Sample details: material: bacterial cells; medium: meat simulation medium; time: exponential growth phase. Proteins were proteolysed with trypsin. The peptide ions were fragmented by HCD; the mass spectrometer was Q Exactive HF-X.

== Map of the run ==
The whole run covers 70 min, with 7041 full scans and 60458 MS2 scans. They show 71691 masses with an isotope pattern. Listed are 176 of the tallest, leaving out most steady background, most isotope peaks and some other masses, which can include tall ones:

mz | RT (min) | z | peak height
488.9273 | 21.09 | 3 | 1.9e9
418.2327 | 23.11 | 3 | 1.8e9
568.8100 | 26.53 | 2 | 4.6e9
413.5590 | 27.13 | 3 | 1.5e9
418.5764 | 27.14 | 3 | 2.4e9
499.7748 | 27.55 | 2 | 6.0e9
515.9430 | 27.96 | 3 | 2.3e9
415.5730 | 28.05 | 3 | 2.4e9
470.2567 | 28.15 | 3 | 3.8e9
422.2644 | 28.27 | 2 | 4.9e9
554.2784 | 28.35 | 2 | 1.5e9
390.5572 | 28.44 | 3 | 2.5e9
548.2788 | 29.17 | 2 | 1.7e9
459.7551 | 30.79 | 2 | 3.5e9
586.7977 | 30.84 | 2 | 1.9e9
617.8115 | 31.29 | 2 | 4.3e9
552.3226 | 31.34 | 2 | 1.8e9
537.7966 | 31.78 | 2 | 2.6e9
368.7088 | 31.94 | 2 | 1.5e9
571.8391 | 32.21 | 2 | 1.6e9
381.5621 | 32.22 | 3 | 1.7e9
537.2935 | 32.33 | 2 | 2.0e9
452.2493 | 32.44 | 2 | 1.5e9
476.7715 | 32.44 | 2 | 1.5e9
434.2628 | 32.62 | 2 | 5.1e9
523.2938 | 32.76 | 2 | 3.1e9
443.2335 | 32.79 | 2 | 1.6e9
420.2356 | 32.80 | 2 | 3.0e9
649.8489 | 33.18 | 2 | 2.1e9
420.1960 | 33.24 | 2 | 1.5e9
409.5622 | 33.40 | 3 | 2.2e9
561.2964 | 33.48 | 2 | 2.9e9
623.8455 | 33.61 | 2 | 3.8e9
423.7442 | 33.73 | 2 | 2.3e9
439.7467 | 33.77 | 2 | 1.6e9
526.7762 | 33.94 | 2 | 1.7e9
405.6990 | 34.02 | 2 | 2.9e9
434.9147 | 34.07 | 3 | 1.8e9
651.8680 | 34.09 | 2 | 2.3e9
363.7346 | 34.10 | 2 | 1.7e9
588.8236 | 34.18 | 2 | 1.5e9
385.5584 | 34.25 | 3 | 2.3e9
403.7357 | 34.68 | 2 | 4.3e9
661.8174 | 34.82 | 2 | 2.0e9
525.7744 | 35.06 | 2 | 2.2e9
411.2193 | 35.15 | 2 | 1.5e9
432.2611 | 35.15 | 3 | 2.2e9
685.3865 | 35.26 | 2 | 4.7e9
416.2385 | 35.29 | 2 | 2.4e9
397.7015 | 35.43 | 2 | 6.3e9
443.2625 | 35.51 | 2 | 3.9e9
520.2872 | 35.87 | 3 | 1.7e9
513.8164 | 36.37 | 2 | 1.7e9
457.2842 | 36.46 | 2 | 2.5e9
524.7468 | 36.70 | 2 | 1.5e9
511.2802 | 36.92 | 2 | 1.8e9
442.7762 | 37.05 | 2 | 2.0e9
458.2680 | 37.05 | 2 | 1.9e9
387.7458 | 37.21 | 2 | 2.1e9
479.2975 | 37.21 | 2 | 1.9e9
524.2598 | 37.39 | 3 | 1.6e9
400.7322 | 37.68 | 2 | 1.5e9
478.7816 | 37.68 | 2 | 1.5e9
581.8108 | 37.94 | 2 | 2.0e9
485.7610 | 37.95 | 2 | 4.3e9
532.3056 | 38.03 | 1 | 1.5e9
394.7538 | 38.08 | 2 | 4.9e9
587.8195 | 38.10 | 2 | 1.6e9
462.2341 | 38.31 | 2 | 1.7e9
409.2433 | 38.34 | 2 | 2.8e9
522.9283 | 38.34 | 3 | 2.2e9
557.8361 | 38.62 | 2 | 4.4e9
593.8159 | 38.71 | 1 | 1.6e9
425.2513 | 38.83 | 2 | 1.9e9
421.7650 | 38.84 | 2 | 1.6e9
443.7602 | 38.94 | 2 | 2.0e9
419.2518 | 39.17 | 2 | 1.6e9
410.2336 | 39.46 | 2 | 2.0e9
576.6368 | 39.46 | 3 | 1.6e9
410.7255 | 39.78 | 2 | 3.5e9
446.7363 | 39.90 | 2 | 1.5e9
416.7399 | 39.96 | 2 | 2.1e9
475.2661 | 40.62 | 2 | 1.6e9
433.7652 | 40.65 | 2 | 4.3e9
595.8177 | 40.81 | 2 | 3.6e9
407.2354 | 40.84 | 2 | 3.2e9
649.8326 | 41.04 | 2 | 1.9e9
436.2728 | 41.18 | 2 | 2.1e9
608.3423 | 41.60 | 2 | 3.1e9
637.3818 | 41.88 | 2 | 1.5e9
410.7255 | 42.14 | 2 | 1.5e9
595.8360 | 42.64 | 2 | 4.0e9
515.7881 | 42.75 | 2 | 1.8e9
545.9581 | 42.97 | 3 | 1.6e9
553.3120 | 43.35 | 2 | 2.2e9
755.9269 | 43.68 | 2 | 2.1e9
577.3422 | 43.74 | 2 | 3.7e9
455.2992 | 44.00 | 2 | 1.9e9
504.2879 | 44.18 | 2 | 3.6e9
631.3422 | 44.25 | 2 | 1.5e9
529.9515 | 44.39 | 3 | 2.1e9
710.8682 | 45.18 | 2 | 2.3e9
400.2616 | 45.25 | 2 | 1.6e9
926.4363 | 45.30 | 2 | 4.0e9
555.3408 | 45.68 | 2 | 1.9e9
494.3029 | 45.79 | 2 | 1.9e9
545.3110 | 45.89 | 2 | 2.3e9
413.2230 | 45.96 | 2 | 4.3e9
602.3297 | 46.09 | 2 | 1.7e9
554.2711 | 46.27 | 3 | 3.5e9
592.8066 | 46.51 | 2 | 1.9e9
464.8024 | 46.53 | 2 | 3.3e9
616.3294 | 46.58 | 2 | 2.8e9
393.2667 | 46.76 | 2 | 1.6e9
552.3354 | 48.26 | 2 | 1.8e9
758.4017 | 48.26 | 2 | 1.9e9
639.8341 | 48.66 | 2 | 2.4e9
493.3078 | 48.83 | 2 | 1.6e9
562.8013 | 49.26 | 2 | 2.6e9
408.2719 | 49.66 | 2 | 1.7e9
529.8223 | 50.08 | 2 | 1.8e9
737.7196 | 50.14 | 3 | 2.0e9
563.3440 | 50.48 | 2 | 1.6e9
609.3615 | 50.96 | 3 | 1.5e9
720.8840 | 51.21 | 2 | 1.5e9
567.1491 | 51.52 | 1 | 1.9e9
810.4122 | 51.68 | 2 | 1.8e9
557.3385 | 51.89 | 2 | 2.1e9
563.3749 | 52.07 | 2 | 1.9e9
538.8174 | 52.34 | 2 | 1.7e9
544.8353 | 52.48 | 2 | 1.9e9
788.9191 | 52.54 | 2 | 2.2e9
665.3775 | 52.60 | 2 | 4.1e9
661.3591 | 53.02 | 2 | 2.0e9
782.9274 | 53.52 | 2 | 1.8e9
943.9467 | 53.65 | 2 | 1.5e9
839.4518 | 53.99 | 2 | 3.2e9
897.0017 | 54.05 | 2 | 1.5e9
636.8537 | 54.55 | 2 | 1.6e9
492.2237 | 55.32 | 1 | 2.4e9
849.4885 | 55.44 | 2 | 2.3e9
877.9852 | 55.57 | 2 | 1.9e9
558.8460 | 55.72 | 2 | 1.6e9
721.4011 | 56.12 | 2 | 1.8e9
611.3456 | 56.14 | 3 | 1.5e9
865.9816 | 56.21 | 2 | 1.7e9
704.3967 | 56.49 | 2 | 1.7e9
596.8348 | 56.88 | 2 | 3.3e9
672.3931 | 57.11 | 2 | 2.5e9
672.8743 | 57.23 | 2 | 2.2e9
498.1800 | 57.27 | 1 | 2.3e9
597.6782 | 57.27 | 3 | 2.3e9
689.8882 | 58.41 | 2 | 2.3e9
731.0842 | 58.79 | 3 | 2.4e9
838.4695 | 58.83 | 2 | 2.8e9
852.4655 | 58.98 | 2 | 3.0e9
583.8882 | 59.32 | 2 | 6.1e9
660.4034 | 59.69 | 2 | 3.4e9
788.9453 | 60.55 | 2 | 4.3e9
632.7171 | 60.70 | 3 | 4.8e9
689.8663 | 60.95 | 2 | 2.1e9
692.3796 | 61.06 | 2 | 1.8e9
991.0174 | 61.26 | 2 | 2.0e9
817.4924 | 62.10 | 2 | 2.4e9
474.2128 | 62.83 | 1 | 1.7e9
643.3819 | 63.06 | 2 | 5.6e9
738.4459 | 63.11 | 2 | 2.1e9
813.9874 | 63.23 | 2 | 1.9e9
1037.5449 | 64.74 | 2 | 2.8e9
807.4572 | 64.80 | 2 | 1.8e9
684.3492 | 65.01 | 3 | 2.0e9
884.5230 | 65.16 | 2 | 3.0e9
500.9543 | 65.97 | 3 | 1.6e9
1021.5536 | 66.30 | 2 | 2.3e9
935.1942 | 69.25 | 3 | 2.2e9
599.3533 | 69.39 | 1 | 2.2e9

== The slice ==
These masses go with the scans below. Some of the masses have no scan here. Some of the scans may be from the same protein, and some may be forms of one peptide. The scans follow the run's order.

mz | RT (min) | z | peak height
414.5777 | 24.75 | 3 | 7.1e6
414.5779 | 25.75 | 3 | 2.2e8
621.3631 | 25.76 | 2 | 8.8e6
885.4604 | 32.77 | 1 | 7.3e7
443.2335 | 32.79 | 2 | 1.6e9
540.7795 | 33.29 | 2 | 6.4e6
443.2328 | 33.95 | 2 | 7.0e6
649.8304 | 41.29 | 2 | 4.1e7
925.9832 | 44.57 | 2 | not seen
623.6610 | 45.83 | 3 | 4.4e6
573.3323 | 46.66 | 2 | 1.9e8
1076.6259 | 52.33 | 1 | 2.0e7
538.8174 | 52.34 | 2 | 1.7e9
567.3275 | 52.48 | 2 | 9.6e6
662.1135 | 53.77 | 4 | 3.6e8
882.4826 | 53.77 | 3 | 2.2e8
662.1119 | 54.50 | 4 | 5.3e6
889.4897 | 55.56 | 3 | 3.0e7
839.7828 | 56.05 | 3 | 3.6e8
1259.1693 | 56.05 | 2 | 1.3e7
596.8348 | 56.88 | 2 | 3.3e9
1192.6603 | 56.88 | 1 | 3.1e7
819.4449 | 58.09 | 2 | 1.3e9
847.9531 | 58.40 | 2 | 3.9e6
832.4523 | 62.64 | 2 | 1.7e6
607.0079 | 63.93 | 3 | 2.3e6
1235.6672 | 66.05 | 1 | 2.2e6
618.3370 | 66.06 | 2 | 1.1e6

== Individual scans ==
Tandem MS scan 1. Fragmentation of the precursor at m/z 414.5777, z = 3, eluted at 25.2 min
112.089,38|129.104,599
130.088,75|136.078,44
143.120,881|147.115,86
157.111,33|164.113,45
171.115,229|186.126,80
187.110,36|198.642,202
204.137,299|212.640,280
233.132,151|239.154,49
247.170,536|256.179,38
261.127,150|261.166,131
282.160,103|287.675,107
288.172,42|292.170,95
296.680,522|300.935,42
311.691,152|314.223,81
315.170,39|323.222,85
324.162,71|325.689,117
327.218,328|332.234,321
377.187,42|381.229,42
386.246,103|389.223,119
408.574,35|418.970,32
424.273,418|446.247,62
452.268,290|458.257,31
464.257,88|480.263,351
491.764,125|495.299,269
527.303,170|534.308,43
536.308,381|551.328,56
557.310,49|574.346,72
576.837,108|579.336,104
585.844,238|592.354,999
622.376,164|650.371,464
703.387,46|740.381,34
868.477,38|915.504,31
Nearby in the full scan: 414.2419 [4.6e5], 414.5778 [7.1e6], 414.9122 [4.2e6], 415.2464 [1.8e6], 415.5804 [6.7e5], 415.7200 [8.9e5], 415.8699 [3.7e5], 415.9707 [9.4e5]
Leading candidate: AVRPPEPYKGK (confidence 99%)
Source protein: Large ribosomal subunit protein uL6 (rplF, A0A1D2LJB4)
Peak identities: imm R-NH3 at 112.089, y1-H2O at 129.104, y1-NH3 at 130.088, imm Y at 136.078, a2 at 143.120, y1 at 147.115, b3++ at 164.113, b2 at 171.115, y2-H2O at 186.126, y2-NH3 at 187.110, y2 at 204.137, b4++ at 212.640, int(PY-CO) at 233.132, int(VR) at 256.179, int(PY) at 261.127, b5++ at 261.166, int(YK) at 292.170, y5++ at 296.680, y3-H2O at 314.223, int(PPE) at 324.162, b6++ at 325.689, b3 at 327.218, y3 at 332.234, int(PYK) at 389.223, precursor-H2O+++ at 408.574, b4 at 424.273, int(PYKG) at 446.247, y8++ at 458.257, int(RPPE) at 480.263, y4 at 495.299, y9-H2O++ at 527.303, y9++ at 536.308, y10-H2O++ at 576.837, y10++ at 585.844, y5 at 592.354, a6 at 622.376, b6 at 650.371, y6-H2O at 703.387, y8 at 915.504

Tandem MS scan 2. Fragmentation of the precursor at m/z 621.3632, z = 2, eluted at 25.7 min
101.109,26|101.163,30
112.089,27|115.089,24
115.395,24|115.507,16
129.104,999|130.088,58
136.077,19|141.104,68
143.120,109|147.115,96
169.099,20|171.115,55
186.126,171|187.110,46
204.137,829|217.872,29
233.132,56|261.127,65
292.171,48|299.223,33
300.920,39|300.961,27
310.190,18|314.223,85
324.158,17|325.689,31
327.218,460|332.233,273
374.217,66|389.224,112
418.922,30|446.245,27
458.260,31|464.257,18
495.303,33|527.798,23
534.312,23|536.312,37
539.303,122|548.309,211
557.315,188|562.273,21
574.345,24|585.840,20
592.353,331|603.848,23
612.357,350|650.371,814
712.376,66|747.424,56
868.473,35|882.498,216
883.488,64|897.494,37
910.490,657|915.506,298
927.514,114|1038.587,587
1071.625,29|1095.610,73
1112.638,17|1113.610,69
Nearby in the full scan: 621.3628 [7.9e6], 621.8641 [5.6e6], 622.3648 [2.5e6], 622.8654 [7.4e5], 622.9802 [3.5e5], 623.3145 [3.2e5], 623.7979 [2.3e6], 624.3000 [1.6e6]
Same neutral mass as scan 1, in a different charge state. The peaks in common include that scan's y2, y3, y4, y5, y8, y8++, y9++ and y10++.
Leading candidate: AVRPPEPYKGK (confidence 99%)
Source protein: Large ribosomal subunit protein uL6 (rplF, A0A1D2LJB4)
Peak identities: imm K at 101.109, imm R-NH3 at 112.089, y1-H2O at 129.104, y1-NH3 at 130.088, imm Y at 136.077, a2 at 143.120, y1 at 147.115, b2 at 171.115, y2-H2O at 186.126, y2-NH3 at 187.110, y2 at 204.137, int(PY-CO) at 233.132, int(PY) at 261.127, int(YK) at 292.171, a3 at 299.223, b3-NH3 at 310.190, y3-H2O at 314.223, int(PPE) at 324.158, b6++ at 325.689, b3 at 327.218, y3 at 332.233, b7++ at 374.217, int(PYK) at 389.224, int(PYKG) at 446.245, y8++ at 458.260, y4 at 495.303, y9-NH3++ at 527.798, y9++ at 536.312, b10-H2O++ at 539.303, b10++ at 548.309, y10++ at 585.840, y5 at 592.353, precursor-H2O++ at 612.357, b6 at 650.371, int(PPEPYK) at 712.376, b7 at 747.424, a8 at 882.498, y8-H2O at 897.494, b8 at 910.490, y8 at 915.506, b9 at 1038.587, b10 at 1095.610

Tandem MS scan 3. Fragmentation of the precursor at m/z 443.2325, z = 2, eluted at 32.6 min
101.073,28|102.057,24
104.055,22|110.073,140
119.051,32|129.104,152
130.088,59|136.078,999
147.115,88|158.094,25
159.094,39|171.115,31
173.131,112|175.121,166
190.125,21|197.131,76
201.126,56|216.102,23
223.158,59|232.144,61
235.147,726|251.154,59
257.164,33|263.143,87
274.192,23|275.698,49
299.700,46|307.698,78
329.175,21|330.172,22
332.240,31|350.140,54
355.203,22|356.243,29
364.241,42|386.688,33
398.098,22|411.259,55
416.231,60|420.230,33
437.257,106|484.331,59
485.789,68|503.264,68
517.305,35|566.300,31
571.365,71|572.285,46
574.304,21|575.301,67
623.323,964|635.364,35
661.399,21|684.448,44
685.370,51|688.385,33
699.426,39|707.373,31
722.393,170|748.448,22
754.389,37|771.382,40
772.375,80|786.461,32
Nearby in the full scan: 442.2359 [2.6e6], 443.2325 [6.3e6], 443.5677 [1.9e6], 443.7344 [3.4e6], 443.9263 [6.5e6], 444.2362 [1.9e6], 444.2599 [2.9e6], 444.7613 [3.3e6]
Leading candidate: YVGEYVR (confidence 99%)
Source protein: Large ribosomal subunit protein uL6 (rplF, A0A1D2LJB4)
Peak identities: imm E at 102.057, imm Y at 136.078, y1-NH3 at 158.094, y1 at 175.121, a2 at 235.147, y2-NH3 at 257.164, b2 at 263.143, y2 at 274.192, int(GEY) at 350.140, y3-NH3 at 420.230, y3 at 437.257, y4 at 566.300, y5 at 623.323, y6 at 722.393

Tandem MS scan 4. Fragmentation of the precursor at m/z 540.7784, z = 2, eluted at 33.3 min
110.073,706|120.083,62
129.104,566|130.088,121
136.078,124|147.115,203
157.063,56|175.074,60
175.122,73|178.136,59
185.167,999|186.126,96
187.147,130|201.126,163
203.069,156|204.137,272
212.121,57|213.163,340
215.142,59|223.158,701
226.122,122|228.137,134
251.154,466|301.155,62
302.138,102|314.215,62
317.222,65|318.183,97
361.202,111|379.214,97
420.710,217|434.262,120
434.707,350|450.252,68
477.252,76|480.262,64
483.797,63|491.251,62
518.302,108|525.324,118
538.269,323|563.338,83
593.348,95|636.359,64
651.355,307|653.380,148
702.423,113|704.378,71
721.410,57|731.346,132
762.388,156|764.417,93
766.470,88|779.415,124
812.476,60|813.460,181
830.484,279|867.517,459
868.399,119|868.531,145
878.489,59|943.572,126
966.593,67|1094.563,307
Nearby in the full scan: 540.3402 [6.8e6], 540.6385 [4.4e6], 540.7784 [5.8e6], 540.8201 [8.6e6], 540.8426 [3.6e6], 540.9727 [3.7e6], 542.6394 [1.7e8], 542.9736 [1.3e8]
Leading candidate: SDVQLGYNGK (confidence 99%)
Source protein: Phosphocarrier protein HPr (ptsH, A0A1D2KKG1)
Peak identities: y1-H2O at 129.104, y1-NH3 at 130.088, imm Y at 136.078, y1 at 147.115, a2 at 175.074, y2-H2O at 186.126, b2 at 203.069, y2 at 204.137, y3-NH3 at 301.155, b3 at 302.138, y3 at 318.183, y5 at 538.269, y6 at 651.355, y7-NH3 at 762.388, y7 at 779.415, y8 at 878.489

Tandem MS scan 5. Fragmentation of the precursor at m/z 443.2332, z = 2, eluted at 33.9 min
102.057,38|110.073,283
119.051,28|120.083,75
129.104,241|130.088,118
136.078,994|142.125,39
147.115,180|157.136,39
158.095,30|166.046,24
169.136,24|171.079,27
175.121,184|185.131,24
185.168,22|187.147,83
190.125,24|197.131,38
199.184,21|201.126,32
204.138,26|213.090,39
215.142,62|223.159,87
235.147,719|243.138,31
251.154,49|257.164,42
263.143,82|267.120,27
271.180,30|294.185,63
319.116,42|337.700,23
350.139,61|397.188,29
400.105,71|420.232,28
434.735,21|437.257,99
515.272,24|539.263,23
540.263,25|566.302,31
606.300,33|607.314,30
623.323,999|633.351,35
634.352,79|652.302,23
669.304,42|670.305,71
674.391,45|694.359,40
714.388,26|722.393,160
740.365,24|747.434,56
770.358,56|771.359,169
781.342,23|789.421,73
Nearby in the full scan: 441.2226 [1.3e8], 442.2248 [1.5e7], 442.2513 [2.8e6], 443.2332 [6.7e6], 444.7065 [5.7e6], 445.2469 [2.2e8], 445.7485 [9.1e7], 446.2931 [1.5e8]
Same precursor as scan 3. The peaks in common include that scan's b2, y1, y3, y4, y5 and y6.
Leading candidate: YVGEYVR (confidence 99%)
Source protein: Large ribosomal subunit protein uL6 (rplF, A0A1D2LJB4)
Peak identities: imm E at 102.057, imm Y at 136.078, y1-NH3 at 158.095, y1 at 175.121, a2 at 235.147, y2-NH3 at 257.164, b2 at 263.143, int(GEY) at 350.139, y3-NH3 at 420.232, y3 at 437.257, y4 at 566.302, y5-NH3 at 606.300, y5 at 623.323, y6 at 722.393

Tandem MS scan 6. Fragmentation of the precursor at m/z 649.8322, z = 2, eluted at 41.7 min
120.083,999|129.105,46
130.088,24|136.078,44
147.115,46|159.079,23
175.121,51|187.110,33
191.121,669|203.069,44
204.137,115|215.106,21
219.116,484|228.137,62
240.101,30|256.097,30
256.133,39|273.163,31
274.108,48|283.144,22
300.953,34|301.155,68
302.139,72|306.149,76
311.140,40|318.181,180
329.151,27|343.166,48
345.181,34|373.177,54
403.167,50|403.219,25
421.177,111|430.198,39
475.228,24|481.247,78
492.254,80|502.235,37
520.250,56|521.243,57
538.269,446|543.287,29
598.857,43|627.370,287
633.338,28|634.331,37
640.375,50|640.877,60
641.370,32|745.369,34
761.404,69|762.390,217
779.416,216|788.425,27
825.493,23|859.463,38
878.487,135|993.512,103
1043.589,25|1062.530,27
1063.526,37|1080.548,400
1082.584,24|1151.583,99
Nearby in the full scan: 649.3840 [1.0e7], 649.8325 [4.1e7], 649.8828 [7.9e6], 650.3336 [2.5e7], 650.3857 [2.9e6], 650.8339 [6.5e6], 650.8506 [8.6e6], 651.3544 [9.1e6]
Against scan 4, this peptide measures about 218.11 Da heavier. Shared peaks include scan 4's y1, y2, y3, y5, y7 and y8. Moved by the same mass: that scan's b2 to 421.177 (b4 here), b3 to 520.250 (b5 here).
Leading candidate: FASDVQLGYNGK (confidence 99%)
Source protein: Phosphocarrier protein HPr (ptsH, A0A1D2KKG1)
Peak identities: imm F at 120.083, y1-H2O at 129.105, y1-NH3 at 130.088, imm Y at 136.078, y1 at 147.115, int(AS) at 159.079, y2-NH3 at 187.110, a2 at 191.121, int(SD) at 203.069, y2 at 204.137, int(DV) at 215.106, b2 at 219.116, int(VQ) at 228.137, int(ASD-H2O) at 256.097, int(ASD) at 274.108, y3-NH3 at 301.155, int(SDV) at 302.139, b3 at 306.149, y3 at 318.181, int(DVQ) at 343.166, int(ASDV) at 373.177, b4-H2O at 403.167, b4 at 421.177, int(SDVQ) at 430.198, y4 at 481.247, a5 at 492.254, b5-H2O at 502.235, b5 at 520.250, y5-NH3 at 521.243, y5 at 538.269, y6-NH3 at 634.331, y7-NH3 at 762.390, y7 at 779.416, y8 at 878.487, y9 at 993.512, y10-H2O at 1062.530, y10-NH3 at 1063.526, y10 at 1080.548, y11 at 1151.583

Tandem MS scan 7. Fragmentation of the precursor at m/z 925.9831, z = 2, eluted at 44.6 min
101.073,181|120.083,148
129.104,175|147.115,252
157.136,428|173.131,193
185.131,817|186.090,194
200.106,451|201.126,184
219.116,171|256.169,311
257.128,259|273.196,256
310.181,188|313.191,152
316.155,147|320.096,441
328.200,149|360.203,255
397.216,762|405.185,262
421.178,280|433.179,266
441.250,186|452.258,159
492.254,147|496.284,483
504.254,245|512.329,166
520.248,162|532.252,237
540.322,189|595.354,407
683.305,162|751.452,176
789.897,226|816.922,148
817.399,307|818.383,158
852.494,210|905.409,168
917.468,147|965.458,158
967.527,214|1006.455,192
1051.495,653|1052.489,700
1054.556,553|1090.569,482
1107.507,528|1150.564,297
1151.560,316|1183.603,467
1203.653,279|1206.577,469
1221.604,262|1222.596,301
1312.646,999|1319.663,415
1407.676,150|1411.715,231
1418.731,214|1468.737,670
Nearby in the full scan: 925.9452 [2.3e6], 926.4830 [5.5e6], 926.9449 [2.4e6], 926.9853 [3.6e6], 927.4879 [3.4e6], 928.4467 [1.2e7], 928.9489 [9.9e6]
Leading candidate: FASDVQLGYN(-nh3)GKDVNLK (confidence 20%) / FASDVQLGYNGKDVN(-nh3)LK (confidence 15%) / something unlisted (confidence 65%)
Source protein: Phosphocarrier protein HPr (ptsH, A0A1D2KKG1), if the peptide is right
Peak identities (first sequence): imm Q at 101.073, imm F at 120.083, y1-H2O at 129.104, y1 at 147.115, b2 at 219.116, b4 at 421.178, a5 at 492.254, b5 at 520.248, y15++ at 816.922, precursor-NH3++ at 917.468, y10 at 1090.569, y11 at 1203.653

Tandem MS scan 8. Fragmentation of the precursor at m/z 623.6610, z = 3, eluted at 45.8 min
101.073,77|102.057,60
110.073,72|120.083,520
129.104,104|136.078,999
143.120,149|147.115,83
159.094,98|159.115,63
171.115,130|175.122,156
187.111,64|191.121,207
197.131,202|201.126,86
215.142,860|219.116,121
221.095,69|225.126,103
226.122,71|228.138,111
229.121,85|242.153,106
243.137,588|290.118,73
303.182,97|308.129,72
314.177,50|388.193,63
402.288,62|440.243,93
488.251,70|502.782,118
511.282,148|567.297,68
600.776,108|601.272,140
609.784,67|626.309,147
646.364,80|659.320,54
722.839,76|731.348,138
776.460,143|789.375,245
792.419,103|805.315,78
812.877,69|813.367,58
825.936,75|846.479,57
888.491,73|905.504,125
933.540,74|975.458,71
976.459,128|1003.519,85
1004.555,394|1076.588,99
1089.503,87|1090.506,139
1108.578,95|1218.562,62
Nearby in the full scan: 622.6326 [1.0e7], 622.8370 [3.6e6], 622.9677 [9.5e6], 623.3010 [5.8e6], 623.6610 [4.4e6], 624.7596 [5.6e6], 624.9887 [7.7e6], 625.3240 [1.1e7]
Leading candidate: FASDVQLGYN(deam)GKDVNLK (confidence 30%) / something unlisted (confidence 70%)
Source protein: Phosphocarrier protein HPr (ptsH, A0A1D2KKG1), if the peptide is right
Peak identities: imm Q at 101.073, imm F at 120.083, y1-H2O at 129.104, imm Y at 136.078, y1 at 147.115, a2 at 191.121, b2 at 219.116, y15++ at 825.936, y8 at 888.491, y10 at 1108.578

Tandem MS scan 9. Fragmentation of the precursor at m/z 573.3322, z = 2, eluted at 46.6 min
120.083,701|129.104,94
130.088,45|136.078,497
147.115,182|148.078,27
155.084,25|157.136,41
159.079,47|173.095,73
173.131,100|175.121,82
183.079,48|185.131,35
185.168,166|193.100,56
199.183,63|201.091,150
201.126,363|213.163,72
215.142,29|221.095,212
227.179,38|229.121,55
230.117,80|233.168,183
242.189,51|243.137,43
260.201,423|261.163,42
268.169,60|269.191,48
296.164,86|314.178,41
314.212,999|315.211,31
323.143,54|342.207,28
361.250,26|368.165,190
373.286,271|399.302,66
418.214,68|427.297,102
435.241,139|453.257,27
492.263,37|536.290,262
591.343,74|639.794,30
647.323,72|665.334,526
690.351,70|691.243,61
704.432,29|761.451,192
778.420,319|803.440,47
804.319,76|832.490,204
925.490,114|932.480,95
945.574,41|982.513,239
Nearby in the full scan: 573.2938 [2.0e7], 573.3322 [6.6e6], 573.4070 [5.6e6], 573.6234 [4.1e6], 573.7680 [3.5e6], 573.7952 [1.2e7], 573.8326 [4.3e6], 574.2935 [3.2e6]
Leading candidate: EAIAGLTETLK (confidence 99%)
Source protein: Phosphocarrier protein HPr (ptsH, A0A1D2KKG1)
Peak identities: y1-H2O at 129.104, y1-NH3 at 130.088, y1 at 147.115, a2 at 173.095, b2-H2O at 183.079, b2 at 201.091, y2-H2O at 242.189, y2 at 260.201, b3-H2O at 296.164, b3 at 314.178, y3 at 361.250, y5 at 591.343, y6 at 704.432, y7 at 761.451, y8 at 832.490, y9 at 945.574
Further peaks fit a co-eluting peptide: YGFIETPYR (2+), giving y1 at 175.121, b2 at 221.095, b3 at 368.165, y3 at 435.241, y4 at 536.290, y5 at 665.334, y6 at 778.420, y7 at 925.490, y8 at 982.513

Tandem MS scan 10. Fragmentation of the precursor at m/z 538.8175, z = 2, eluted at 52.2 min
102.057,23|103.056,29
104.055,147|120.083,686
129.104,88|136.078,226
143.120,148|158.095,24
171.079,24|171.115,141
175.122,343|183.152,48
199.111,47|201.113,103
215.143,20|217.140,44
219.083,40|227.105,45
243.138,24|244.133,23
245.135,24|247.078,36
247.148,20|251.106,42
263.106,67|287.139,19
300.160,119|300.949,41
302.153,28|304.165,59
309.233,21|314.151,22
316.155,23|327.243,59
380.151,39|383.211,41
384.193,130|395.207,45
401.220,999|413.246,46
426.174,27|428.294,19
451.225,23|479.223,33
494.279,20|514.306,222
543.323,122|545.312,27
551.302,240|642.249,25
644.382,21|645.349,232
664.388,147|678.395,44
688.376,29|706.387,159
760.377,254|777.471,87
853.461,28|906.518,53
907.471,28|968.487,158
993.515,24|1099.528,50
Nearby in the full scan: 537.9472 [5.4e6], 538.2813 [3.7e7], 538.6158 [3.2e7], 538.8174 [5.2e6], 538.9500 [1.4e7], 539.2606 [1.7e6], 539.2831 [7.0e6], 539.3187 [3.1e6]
Leading candidate: GLELIGVGYR (confidence 99%)
Source protein: Large ribosomal subunit protein uL6 (rplF, A0A1D2LJB4)
Peak identities: imm E at 102.057, imm Y at 136.078, a2 at 143.120, y1-NH3 at 158.095, b2 at 171.115, y1 at 175.122, b3 at 300.160, y3 at 395.207, b4 at 413.246, y4 at 494.279, y5 at 551.302, y6 at 664.388, y7 at 777.471, y8 at 906.518

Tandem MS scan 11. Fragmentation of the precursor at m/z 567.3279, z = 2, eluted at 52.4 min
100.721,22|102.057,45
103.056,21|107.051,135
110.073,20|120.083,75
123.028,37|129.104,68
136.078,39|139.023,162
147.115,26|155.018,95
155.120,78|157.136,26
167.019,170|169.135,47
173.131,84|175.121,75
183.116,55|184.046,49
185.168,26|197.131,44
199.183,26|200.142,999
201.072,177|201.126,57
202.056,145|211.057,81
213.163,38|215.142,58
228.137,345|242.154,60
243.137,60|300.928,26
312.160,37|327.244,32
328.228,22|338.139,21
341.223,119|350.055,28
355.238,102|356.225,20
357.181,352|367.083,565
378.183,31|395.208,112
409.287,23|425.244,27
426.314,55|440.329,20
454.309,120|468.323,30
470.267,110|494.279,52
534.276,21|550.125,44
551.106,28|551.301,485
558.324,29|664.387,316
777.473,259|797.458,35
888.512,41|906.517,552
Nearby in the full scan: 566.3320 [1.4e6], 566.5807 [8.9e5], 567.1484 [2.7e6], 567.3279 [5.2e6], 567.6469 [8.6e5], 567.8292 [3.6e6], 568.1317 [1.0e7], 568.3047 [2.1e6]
Relative to scan 10, this peptide measures about 57.02 Da heavier. Shared peaks include that scan's y1, y3, y4, y5, y6, y7 and y8. Shifted by that mass: scan 10's b2 to 228.137, b3 to 357.181, b4 to 470.267.
Leading candidate: (cam)-GLELIGVGYR (confidence 70%) / something unlisted (confidence 30%)
Source protein: Large ribosomal subunit protein uL6 (rplF, A0A1D2LJB4), if the peptide is right
Peak identities: imm E at 102.057, imm Y at 136.078, y1 at 175.121, a2 at 200.142, int(LE-CO) at 215.142, b2 at 228.137, int(LE) at 243.137, int(LEL) at 356.225, b3 at 357.181, y3-NH3 at 378.183, y3 at 395.208, b4 at 470.267, y4 at 494.279, y5-NH3 at 534.276, y5 at 551.301, precursor-H2O++ at 558.324, y6 at 664.387, y7 at 777.473, y8-H2O at 888.512, y8 at 906.517

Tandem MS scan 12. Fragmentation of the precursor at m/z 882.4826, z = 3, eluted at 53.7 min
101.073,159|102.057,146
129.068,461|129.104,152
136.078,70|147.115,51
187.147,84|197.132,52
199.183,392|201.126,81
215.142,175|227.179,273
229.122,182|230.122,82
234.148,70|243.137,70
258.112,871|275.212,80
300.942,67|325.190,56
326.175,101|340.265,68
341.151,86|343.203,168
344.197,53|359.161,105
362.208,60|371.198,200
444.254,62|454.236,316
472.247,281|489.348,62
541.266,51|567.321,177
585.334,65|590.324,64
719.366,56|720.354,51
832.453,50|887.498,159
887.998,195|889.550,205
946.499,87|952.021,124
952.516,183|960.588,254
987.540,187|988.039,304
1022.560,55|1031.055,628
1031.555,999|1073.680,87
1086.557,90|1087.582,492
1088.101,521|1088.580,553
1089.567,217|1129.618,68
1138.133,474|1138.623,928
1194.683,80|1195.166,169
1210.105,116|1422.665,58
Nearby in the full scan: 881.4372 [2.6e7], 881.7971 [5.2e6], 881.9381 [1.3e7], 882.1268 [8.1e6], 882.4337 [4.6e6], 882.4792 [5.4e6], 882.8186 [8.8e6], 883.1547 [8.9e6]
Leading candidate: GAEITISAEGADEKEAIAGLTETLKK (confidence 99%)
Source protein: Phosphocarrier protein HPr (ptsH, A0A1D2KKG1)
Peak identities: a2 at 101.073, imm E at 102.057, b2 at 129.068, y1-H2O at 129.104, y1 at 147.115, b3 at 258.112, y2 at 275.212, a4 at 343.203, b4 at 371.198, a5 at 444.254, b5-H2O at 454.236, b5 at 472.247, y4 at 489.348, b6-H2O at 567.321, b6 at 585.334, y17++ at 887.498, y17++ 13C at 887.998, y8 at 889.550, y18++ at 952.021, y18++ 13C at 952.516, y9 at 960.588, y19++ at 987.540, y19++ 13C at 988.039, y20++ at 1031.055, y20++ 13C at 1031.555, y10 at 1073.680, y22-NH3++ at 1129.618, y22++ at 1138.133

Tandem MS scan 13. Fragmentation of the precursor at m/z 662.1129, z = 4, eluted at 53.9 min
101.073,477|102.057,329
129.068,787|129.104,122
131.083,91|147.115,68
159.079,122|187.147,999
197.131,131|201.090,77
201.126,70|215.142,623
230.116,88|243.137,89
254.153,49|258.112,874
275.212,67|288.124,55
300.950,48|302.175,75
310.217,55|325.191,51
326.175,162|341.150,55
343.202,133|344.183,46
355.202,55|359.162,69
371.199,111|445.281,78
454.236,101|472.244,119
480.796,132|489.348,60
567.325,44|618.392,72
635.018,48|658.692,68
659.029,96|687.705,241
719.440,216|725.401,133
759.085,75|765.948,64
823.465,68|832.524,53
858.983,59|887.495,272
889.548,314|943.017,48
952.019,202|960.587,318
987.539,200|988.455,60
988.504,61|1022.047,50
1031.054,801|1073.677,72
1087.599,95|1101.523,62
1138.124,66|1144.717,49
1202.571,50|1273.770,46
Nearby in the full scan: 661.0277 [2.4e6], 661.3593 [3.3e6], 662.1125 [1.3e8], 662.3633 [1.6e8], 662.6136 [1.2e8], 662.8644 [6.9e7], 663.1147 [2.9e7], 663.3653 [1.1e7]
The same neutral mass as scan 12, in a different charge state and at about the same time. Recurring here: that scan's y8, y9, y10, y17++, y18++, y19++, y20++ and y22++.
Leading candidate: GAEITISAEGADEKEAIAGLTETLKK (confidence 99%)
Source protein: Phosphocarrier protein HPr (ptsH, A0A1D2KKG1)
Peak identities: a2 at 101.073, imm E at 102.057, b2 at 129.068, y1-H2O at 129.104, int(SA-CO) at 131.083, y1 at 147.115, int(SA) at 159.079, int(IT-CO) at 187.147, int(IT-H2O) at 197.131, int(AE) at 201.090, int(IS) at 201.126, int(IT) at 215.142, a3 at 230.116, int(EI) at 243.137, b3 at 258.112, y2 at 275.212, int(SAE) at 288.124, int(TIS) at 302.175, a4 at 343.202, b4 at 371.199, y8++ at 445.281, b5-H2O at 454.236, b5 at 472.244, y9++ at 480.796, y4 at 489.348, b6-H2O at 567.325, y5 at 618.392, y18+++ at 635.018, y19+++ at 658.692, y19+++ 13C at 659.029, y20+++ at 687.705, y6 at 719.440, y21+++ at 725.401, y22+++ at 759.085, y14++ at 765.948, y15++ at 823.465, y7 at 832.524, y16++ at 858.983, y17++ at 887.495, y8 at 889.548, y18-H2O++ at 943.017, y18++ at 952.019, y9 at 960.587, y19++ at 987.539, y20-H2O++ at 1022.047, y20++ at 1031.054, y10 at 1073.677, y21++ at 1087.599, y22++ at 1138.124, y11 at 1144.717

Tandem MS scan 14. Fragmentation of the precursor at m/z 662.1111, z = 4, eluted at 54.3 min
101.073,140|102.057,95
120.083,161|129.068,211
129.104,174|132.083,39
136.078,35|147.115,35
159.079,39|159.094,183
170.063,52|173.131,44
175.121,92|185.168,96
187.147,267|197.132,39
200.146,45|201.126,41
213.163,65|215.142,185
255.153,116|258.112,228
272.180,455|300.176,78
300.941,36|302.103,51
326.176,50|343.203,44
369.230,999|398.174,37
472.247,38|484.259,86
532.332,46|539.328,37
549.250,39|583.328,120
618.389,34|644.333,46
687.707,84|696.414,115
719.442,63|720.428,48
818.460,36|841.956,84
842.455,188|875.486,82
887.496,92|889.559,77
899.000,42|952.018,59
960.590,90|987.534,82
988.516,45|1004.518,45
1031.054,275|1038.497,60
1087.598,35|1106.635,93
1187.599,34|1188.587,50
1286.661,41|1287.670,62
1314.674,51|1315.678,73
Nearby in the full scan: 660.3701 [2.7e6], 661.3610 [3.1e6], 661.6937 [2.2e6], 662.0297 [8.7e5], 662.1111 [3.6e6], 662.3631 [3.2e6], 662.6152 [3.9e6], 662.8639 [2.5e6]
The same precursor as scan 13 and at about the same time. The peaks in common include scan 13's y6, y9, y17++, y18++, y19++, y20++, y20+++ and y21++.
Leading candidate: GAEITISAEGADEKEAIAGLTETLKK (confidence 90%)
Source protein: Phosphocarrier protein HPr (ptsH, A0A1D2KKG1)
Peak identities: a2 at 101.073, imm E at 102.057, b2 at 129.068, y1-H2O at 129.104, y1 at 147.115, b3 at 258.112, int(AGLT) at 343.203, b5 at 472.247, y5 at 618.389, y20+++ at 687.707, y6 at 719.442, y17++ at 887.496, y18++ at 952.018, y9 at 960.590, y19++ at 987.534, y20++ at 1031.054, y21++ at 1087.598

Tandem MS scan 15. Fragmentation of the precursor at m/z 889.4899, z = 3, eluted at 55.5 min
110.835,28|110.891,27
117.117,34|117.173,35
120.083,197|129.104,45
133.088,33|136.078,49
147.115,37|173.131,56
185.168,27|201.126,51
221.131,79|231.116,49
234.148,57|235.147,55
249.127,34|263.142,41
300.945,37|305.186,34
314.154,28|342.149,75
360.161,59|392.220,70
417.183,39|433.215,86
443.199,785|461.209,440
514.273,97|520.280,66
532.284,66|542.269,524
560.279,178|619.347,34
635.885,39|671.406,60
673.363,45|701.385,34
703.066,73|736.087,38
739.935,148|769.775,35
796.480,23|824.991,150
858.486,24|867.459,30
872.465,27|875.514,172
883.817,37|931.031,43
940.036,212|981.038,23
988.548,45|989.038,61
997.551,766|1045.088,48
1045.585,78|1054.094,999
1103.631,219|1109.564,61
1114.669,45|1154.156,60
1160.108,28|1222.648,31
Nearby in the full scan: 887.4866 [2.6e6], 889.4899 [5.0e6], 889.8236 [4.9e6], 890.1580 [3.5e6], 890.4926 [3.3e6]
Leading candidate: (pyro)-QTFTVIDETGIHARPATLLVQSASK (confidence 99%)
Source protein: Phosphocarrier protein HPr (ptsH, A0A1D2KKG1)
Peak identities: imm F at 120.083, y1-H2O at 129.104, y1 at 147.115, int(TV-CO) at 173.131, int(TV) at 201.126, int(TF-CO) at 221.131, int(TF-H2O) at 231.116, y2 at 234.148, int(TF) at 249.127, y3 at 305.186, b3-H2O at 342.149, b3 at 360.161, y4 at 392.220, a4 at 433.215, b4-H2O at 443.199, b4 at 461.209, y5 at 520.280, a5 at 532.284, b5-H2O at 542.269, b5 at 560.279, y6 at 619.347, y12++ at 635.885, y13++ at 671.406, b6 at 673.363, y14++ at 739.935, y22+++ at 769.775, y15++ at 796.480, y16++ at 824.991, y17++ at 875.514, precursor-NH3+++ at 883.817, y18-H2O++ at 931.031, y18++ at 940.036, y19-H2O++ at 988.548, y19-NH3++ at 989.038, y19++ at 997.551, y20-H2O++ at 1045.088, y20-NH3++ at 1045.585, y20++ at 1054.094, y21++ at 1103.631, y11 at 1114.669, y22++ at 1154.156

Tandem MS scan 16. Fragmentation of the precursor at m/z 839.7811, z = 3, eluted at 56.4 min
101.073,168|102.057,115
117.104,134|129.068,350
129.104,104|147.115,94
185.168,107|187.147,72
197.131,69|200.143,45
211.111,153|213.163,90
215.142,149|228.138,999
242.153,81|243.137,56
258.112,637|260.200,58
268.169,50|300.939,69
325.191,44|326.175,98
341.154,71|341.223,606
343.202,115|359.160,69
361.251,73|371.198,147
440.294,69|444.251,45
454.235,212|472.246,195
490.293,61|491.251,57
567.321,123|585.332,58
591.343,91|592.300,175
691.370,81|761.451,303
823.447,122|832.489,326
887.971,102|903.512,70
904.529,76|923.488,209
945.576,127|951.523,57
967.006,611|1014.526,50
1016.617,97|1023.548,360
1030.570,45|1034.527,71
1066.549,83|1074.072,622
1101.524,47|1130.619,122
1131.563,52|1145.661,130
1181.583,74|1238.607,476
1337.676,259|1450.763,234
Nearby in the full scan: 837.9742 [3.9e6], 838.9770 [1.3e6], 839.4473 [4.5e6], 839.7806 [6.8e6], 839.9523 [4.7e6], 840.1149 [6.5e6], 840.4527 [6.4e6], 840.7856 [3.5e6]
Against scan 14, the neutral mass is about 128.09 Da lighter. Shared peaks include that scan's b2, b3, b5 and y1. Moved by the same mass, divided by the ion's charge: scan 14's y5 to 490.293 (y4 here), y6 to 591.343 (y5 here), y9 to 832.489 (y8 here), y17++ to 823.447 (y16++ here), y18++ to 887.971 (y17++ here).
Leading candidate: GAEITISAEGADEKEAIAGLTETLK (confidence 99%)
Source protein: Phosphocarrier protein HPr (ptsH, A0A1D2KKG1)
Peak identities: a2 at 101.073, imm E at 102.057, b2 at 129.068, y1-H2O at 129.104, y1 at 147.115, int(IT-CO) at 187.147, int(IT-H2O) at 197.131, int(IT) at 215.142, int(IAG) at 242.153, int(EI) at 243.137, b3 at 258.112, y2 at 260.200, a4 at 343.202, y3 at 361.251, b4 at 371.198, a5 at 444.251, b5-H2O at 454.235, b5 at 472.246, y4 at 490.293, b6-H2O at 567.321, b6 at 585.332, y5 at 591.343, y7 at 761.451, y16++ at 823.447, y8 at 832.489, y17++ at 887.971, y18++ at 923.488, y9 at 945.576, y19++ at 967.006, b21++ at 1014.526, y10 at 1016.617, y20++ at 1023.548, y21++ at 1074.072, y22++ at 1130.619, y11 at 1145.661

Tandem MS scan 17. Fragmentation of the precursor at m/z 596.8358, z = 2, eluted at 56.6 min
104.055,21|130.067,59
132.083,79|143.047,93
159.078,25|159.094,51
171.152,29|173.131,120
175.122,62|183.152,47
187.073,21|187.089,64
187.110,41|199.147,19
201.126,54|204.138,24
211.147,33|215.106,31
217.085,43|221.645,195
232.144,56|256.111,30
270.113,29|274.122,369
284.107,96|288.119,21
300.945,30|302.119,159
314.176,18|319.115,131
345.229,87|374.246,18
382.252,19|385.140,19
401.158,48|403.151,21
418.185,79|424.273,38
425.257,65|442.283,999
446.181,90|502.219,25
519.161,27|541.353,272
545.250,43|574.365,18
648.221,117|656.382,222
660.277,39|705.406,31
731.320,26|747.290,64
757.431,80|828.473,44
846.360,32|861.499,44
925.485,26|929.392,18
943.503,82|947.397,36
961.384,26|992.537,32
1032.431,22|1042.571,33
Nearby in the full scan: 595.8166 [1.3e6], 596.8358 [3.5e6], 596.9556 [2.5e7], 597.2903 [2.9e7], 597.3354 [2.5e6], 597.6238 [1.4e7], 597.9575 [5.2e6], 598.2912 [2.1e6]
Leading candidate: SIMGVMSLGIGK (confidence 90%)
Source protein: Phosphocarrier protein HPr (ptsH, A0A1D2KKG1)
Peak identities: imm M at 104.055, a2 at 173.131, y2-NH3 at 187.110, b2 at 201.126, y2 at 204.138, y4 at 374.246, y6 at 574.365, y7 at 705.406, y9 at 861.499, y10 at 992.537

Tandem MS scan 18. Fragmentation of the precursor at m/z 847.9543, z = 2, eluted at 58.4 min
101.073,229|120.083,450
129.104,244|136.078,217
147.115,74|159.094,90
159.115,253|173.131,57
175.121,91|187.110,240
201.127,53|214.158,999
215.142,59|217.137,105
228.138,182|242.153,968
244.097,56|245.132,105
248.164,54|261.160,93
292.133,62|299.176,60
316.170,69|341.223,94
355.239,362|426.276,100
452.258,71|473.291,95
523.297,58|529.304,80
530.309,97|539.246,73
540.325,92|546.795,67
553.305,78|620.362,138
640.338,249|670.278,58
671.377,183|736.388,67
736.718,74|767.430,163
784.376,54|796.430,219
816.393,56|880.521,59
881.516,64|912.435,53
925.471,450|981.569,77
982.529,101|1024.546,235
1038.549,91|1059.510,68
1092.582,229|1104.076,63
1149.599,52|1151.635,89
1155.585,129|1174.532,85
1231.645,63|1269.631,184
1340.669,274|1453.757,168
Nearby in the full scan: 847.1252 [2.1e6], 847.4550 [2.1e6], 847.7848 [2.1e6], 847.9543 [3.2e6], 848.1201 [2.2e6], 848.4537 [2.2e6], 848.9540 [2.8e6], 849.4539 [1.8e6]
Leading candidate: (cam)-ALIANMVEGVSTGFTK (confidence 60%) / something unlisted (confidence 40%)
Source protein: Large ribosomal subunit protein uL6 (rplF, A0A1D2LJB4), if the peptide is right
Peak identities: a1 at 101.073, imm F at 120.083, y1-H2O at 129.104, y1 at 147.115, int(VS-CO) at 159.115, int(VS) at 187.110, a2 at 214.158, b2 at 242.153, y2 at 248.164, int(IAN) at 299.176, b3 at 355.239, b4 at 426.276, y4 at 452.258, b5-NH3 at 523.297, b5 at 540.325, y5 at 553.305, y6 at 640.338, y8 at 796.430, y9 at 925.471, y10 at 1024.546, b10-NH3 at 1038.549, y11 at 1155.585, y12 at 1269.631, y13 at 1340.669, y14 at 1453.757

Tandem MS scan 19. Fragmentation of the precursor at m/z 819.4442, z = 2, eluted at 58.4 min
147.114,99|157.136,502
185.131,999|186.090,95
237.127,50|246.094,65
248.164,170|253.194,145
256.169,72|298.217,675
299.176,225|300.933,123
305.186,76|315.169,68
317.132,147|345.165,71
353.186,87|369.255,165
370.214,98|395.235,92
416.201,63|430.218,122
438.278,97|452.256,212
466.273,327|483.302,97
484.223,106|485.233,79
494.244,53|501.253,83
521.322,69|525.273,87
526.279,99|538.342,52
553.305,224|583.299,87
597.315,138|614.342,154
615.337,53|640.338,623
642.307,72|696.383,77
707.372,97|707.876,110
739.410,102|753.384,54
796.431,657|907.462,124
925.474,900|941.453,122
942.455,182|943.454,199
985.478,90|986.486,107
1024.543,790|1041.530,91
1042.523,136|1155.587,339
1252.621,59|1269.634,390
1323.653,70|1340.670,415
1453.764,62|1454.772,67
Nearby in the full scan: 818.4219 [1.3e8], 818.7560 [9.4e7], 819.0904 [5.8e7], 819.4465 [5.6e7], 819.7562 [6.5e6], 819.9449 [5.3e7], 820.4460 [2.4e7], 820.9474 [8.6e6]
Leading candidate: ALIANMVEGVSTGFTK (confidence 99%)
Source protein: Large ribosomal subunit protein uL6 (rplF, A0A1D2LJB4)
Peak identities: y1 at 147.114, a2 at 157.136, b2 at 185.131, int(AN) at 186.090, int(NM) at 246.094, y2 at 248.164, b3 at 298.217, int(IAN) at 299.176, int(ANM) at 317.132, int(NMV) at 345.165, b4 at 369.255, y3 at 395.235, int(ANMV) at 416.201, int(IANM) at 430.218, y4 at 452.256, b5-NH3 at 466.273, b5 at 483.302, y5 at 553.305, b6-NH3 at 597.315, b6 at 614.342, y6 at 640.338, b7-NH3 at 696.383, y7 at 739.410, y8 at 796.431, y9-H2O at 907.462, y9 at 925.474, y10 at 1024.543, y11 at 1155.587, y12 at 1269.634, y13-NH3 at 1323.653, y13 at 1340.670, y14 at 1453.764, y14 13C at 1454.772

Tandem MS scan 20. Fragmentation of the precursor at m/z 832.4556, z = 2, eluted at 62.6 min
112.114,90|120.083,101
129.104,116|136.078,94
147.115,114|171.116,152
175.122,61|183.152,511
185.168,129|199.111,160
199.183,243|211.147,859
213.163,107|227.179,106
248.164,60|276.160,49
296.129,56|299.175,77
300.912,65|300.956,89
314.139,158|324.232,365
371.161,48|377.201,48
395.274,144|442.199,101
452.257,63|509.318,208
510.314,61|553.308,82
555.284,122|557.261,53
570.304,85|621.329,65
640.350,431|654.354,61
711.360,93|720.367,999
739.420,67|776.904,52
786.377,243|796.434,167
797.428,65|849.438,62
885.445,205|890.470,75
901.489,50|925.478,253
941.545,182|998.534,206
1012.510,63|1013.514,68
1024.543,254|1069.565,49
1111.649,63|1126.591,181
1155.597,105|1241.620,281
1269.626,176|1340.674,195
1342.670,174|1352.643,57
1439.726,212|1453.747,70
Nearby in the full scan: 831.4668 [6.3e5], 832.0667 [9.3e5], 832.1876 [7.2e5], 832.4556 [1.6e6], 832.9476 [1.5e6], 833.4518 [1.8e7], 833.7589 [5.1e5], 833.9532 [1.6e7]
Against scan 19, this peptide measures about 26.02 Da heavier. The peaks in common include scan 19's y2, y4, y5, y8, y11, y12, y13 and y14. Shifted by that mass: that scan's b2 to 211.147, b3 to 324.232, b4 to 395.274, b5 to 509.318, b6 to 640.350.
Leading candidate: (+26)-ALIANMVEGVSTGFTK (confidence 90%)
Source protein: Large ribosomal subunit protein uL6 (rplF, A0A1D2LJB4)
Peak identities: imm F at 120.083, y1-H2O at 129.104, y1 at 147.115, a2 at 183.152, b2 at 211.147, y2 at 248.164, int(IAN) at 299.175, b3 at 324.232, b4 at 395.274, y4 at 452.257, b5 at 509.318, y5 at 553.308, b6 at 640.350, b7 at 739.420, y8 at 796.434, b9 at 925.478, b10 at 1024.543, y11 at 1155.597, y12 at 1269.626, y13 at 1340.674, y14 at 1453.747

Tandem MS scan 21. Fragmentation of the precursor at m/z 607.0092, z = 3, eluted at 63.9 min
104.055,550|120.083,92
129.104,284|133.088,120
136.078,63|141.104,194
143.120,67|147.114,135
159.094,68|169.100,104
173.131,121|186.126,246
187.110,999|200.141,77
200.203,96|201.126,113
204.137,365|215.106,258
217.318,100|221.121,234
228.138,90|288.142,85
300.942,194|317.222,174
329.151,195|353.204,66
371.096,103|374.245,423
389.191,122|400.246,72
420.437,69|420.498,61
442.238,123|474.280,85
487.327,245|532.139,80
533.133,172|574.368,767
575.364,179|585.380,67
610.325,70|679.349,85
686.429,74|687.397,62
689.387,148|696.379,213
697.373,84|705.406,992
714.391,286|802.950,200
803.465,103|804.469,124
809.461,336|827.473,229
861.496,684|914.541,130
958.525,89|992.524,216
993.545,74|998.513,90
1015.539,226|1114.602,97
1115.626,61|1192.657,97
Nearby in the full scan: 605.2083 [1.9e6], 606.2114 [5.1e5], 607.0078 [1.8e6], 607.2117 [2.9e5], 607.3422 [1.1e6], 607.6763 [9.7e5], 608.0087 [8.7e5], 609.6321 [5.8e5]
Against scan 17, this peptide measures about 626.35 Da heavier. The peaks in common include scan 17's y2, y4, y6, y7, y9 and y10. Shifted by that mass: scan 17's b2 to 827.473 (b7 here).
Leading candidate: DVNLK(cam)SIMGVMSLGIGK (confidence 90%)
Source protein: Phosphocarrier protein HPr (ptsH, A0A1D2KKG1)
Peak identities: imm M at 104.055, y1-H2O at 129.104, y1 at 147.114, int(SI-CO) at 173.131, y2-H2O at 186.126, a2 at 187.110, int(NL-CO) at 200.141, int(SI) at 201.126, y2 at 204.137, b2 at 215.106, int(NL) at 228.138, int(MGV) at 288.142, y3 at 317.222, b3 at 329.151, y7++ at 353.204, y4 at 374.245, int(SIMG) at 389.191, b4 at 442.238, y5 at 487.327, y6 at 574.368, b5-NH3 at 610.325, y7-H2O at 687.397, y13++ at 689.387, b6-H2O at 696.379, b6-NH3 at 697.373, y7 at 705.406, b6 at 714.391, y15++ at 802.950, y8 at 804.469, b7-H2O at 809.461, b7 at 827.473, y9 at 861.496, b8 at 958.525, y10 at 992.524, b9-NH3 at 998.513, b9 at 1015.539, b10 at 1114.602, y12 at 1192.657

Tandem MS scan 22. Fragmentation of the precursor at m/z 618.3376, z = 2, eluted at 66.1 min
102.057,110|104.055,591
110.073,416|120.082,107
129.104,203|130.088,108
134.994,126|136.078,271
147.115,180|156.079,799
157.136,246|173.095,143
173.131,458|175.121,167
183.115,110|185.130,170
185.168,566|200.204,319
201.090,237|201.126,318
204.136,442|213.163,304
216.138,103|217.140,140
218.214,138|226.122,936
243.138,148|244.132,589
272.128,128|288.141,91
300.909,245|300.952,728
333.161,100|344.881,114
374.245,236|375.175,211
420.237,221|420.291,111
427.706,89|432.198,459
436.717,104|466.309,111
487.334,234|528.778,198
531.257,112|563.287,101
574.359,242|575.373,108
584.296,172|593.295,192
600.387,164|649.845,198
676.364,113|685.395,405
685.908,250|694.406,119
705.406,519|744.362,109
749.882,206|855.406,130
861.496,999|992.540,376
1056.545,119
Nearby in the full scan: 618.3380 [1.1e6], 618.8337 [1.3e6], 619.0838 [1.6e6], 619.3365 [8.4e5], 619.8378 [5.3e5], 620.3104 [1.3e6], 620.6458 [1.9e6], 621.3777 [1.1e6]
Against scan 17, this peptide measures about 43.00 Da heavier. Recurring here: scan 17's y2, y4, y6, y7, y9 and y10. Shifted by that mass: scan 17's b2 to 244.132.
Leading candidate: (carb)-SIMGVMSLGIGK (confidence 90%)
Source protein: Phosphocarrier protein HPr (ptsH, A0A1D2KKG1)
Peak identities: imm M at 104.055, y1-H2O at 129.104, y1-NH3 at 130.088, y1 at 147.115, y2 at 204.136, a2 at 216.138, b2-H2O at 226.122, b2 at 244.132, int(MGV) at 288.141, y4 at 374.245, b3 at 375.175, b4 at 432.198, y5 at 487.334, y6 at 574.359, y7 at 705.406, y9 at 861.496, y10 at 992.540

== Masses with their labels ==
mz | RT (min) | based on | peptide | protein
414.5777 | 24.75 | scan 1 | AVRPPEPYKGK | rplF
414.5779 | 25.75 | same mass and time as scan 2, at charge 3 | AVRPPEPYKGK | rplF
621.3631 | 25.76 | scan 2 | AVRPPEPYKGK | rplF
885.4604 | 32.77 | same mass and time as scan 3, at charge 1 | YVGEYVR | rplF
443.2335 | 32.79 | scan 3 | YVGEYVR | rplF
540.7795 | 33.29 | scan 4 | SDVQLGYNGK | ptsH
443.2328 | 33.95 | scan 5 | YVGEYVR | rplF
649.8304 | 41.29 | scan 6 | FASDVQLGYNGK | ptsH
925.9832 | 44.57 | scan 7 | FASDVQLGYN(-nh3)GKDVNLK (only a guess) | ptsH, if the peptide is right
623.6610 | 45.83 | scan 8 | FASDVQLGYN(deam)GKDVNLK (only a guess) | ptsH, if the peptide is right
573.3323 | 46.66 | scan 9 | EAIAGLTETLK | ptsH
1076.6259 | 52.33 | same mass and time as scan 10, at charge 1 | GLELIGVGYR | rplF
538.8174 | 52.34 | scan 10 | GLELIGVGYR | rplF
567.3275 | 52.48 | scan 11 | (cam)-GLELIGVGYR (uncertain) | rplF, if the peptide is right
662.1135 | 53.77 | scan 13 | GAEITISAEGADEKEAIAGLTETLKK | ptsH
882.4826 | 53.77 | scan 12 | GAEITISAEGADEKEAIAGLTETLKK | ptsH
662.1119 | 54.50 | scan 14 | GAEITISAEGADEKEAIAGLTETLKK | ptsH
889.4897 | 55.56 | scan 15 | (pyro)-QTFTVIDETGIHARPATLLVQSASK | ptsH
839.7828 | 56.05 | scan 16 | GAEITISAEGADEKEAIAGLTETLK | ptsH
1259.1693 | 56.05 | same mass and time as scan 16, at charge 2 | GAEITISAEGADEKEAIAGLTETLK | ptsH
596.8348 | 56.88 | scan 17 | SIMGVMSLGIGK | ptsH
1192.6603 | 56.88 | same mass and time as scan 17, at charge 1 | SIMGVMSLGIGK | ptsH
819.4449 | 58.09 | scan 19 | ALIANMVEGVSTGFTK | rplF
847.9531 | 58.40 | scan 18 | (cam)-ALIANMVEGVSTGFTK (uncertain) | rplF, if the peptide is right
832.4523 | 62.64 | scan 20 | (+26)-ALIANMVEGVSTGFTK | rplF
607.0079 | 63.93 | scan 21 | DVNLK(cam)SIMGVMSLGIGK | ptsH
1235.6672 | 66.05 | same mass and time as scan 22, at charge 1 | (carb)-SIMGVMSLGIGK | ptsH
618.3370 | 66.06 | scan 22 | (carb)-SIMGVMSLGIGK | ptsH

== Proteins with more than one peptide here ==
- Scans 1, 2, 3, 5, 10, 19 and 20: 4 peptides of Large ribosomal subunit protein uL6 (rplF, A0A1D2LJB4). These scans cover residues 71-96, 151-161 and 165-171 of its 179 residues. Scans 11 and 18 may belong here too.
- Scans 4, 6, 9, 12, 13, 14, 15, 16, 17, 21 and 22: 8 peptides of Phosphocarrier protein HPr (ptsH, A0A1D2KKG1). These scans cover residues 4-83 of its 88 residues. Scans 7 and 8 may belong here too.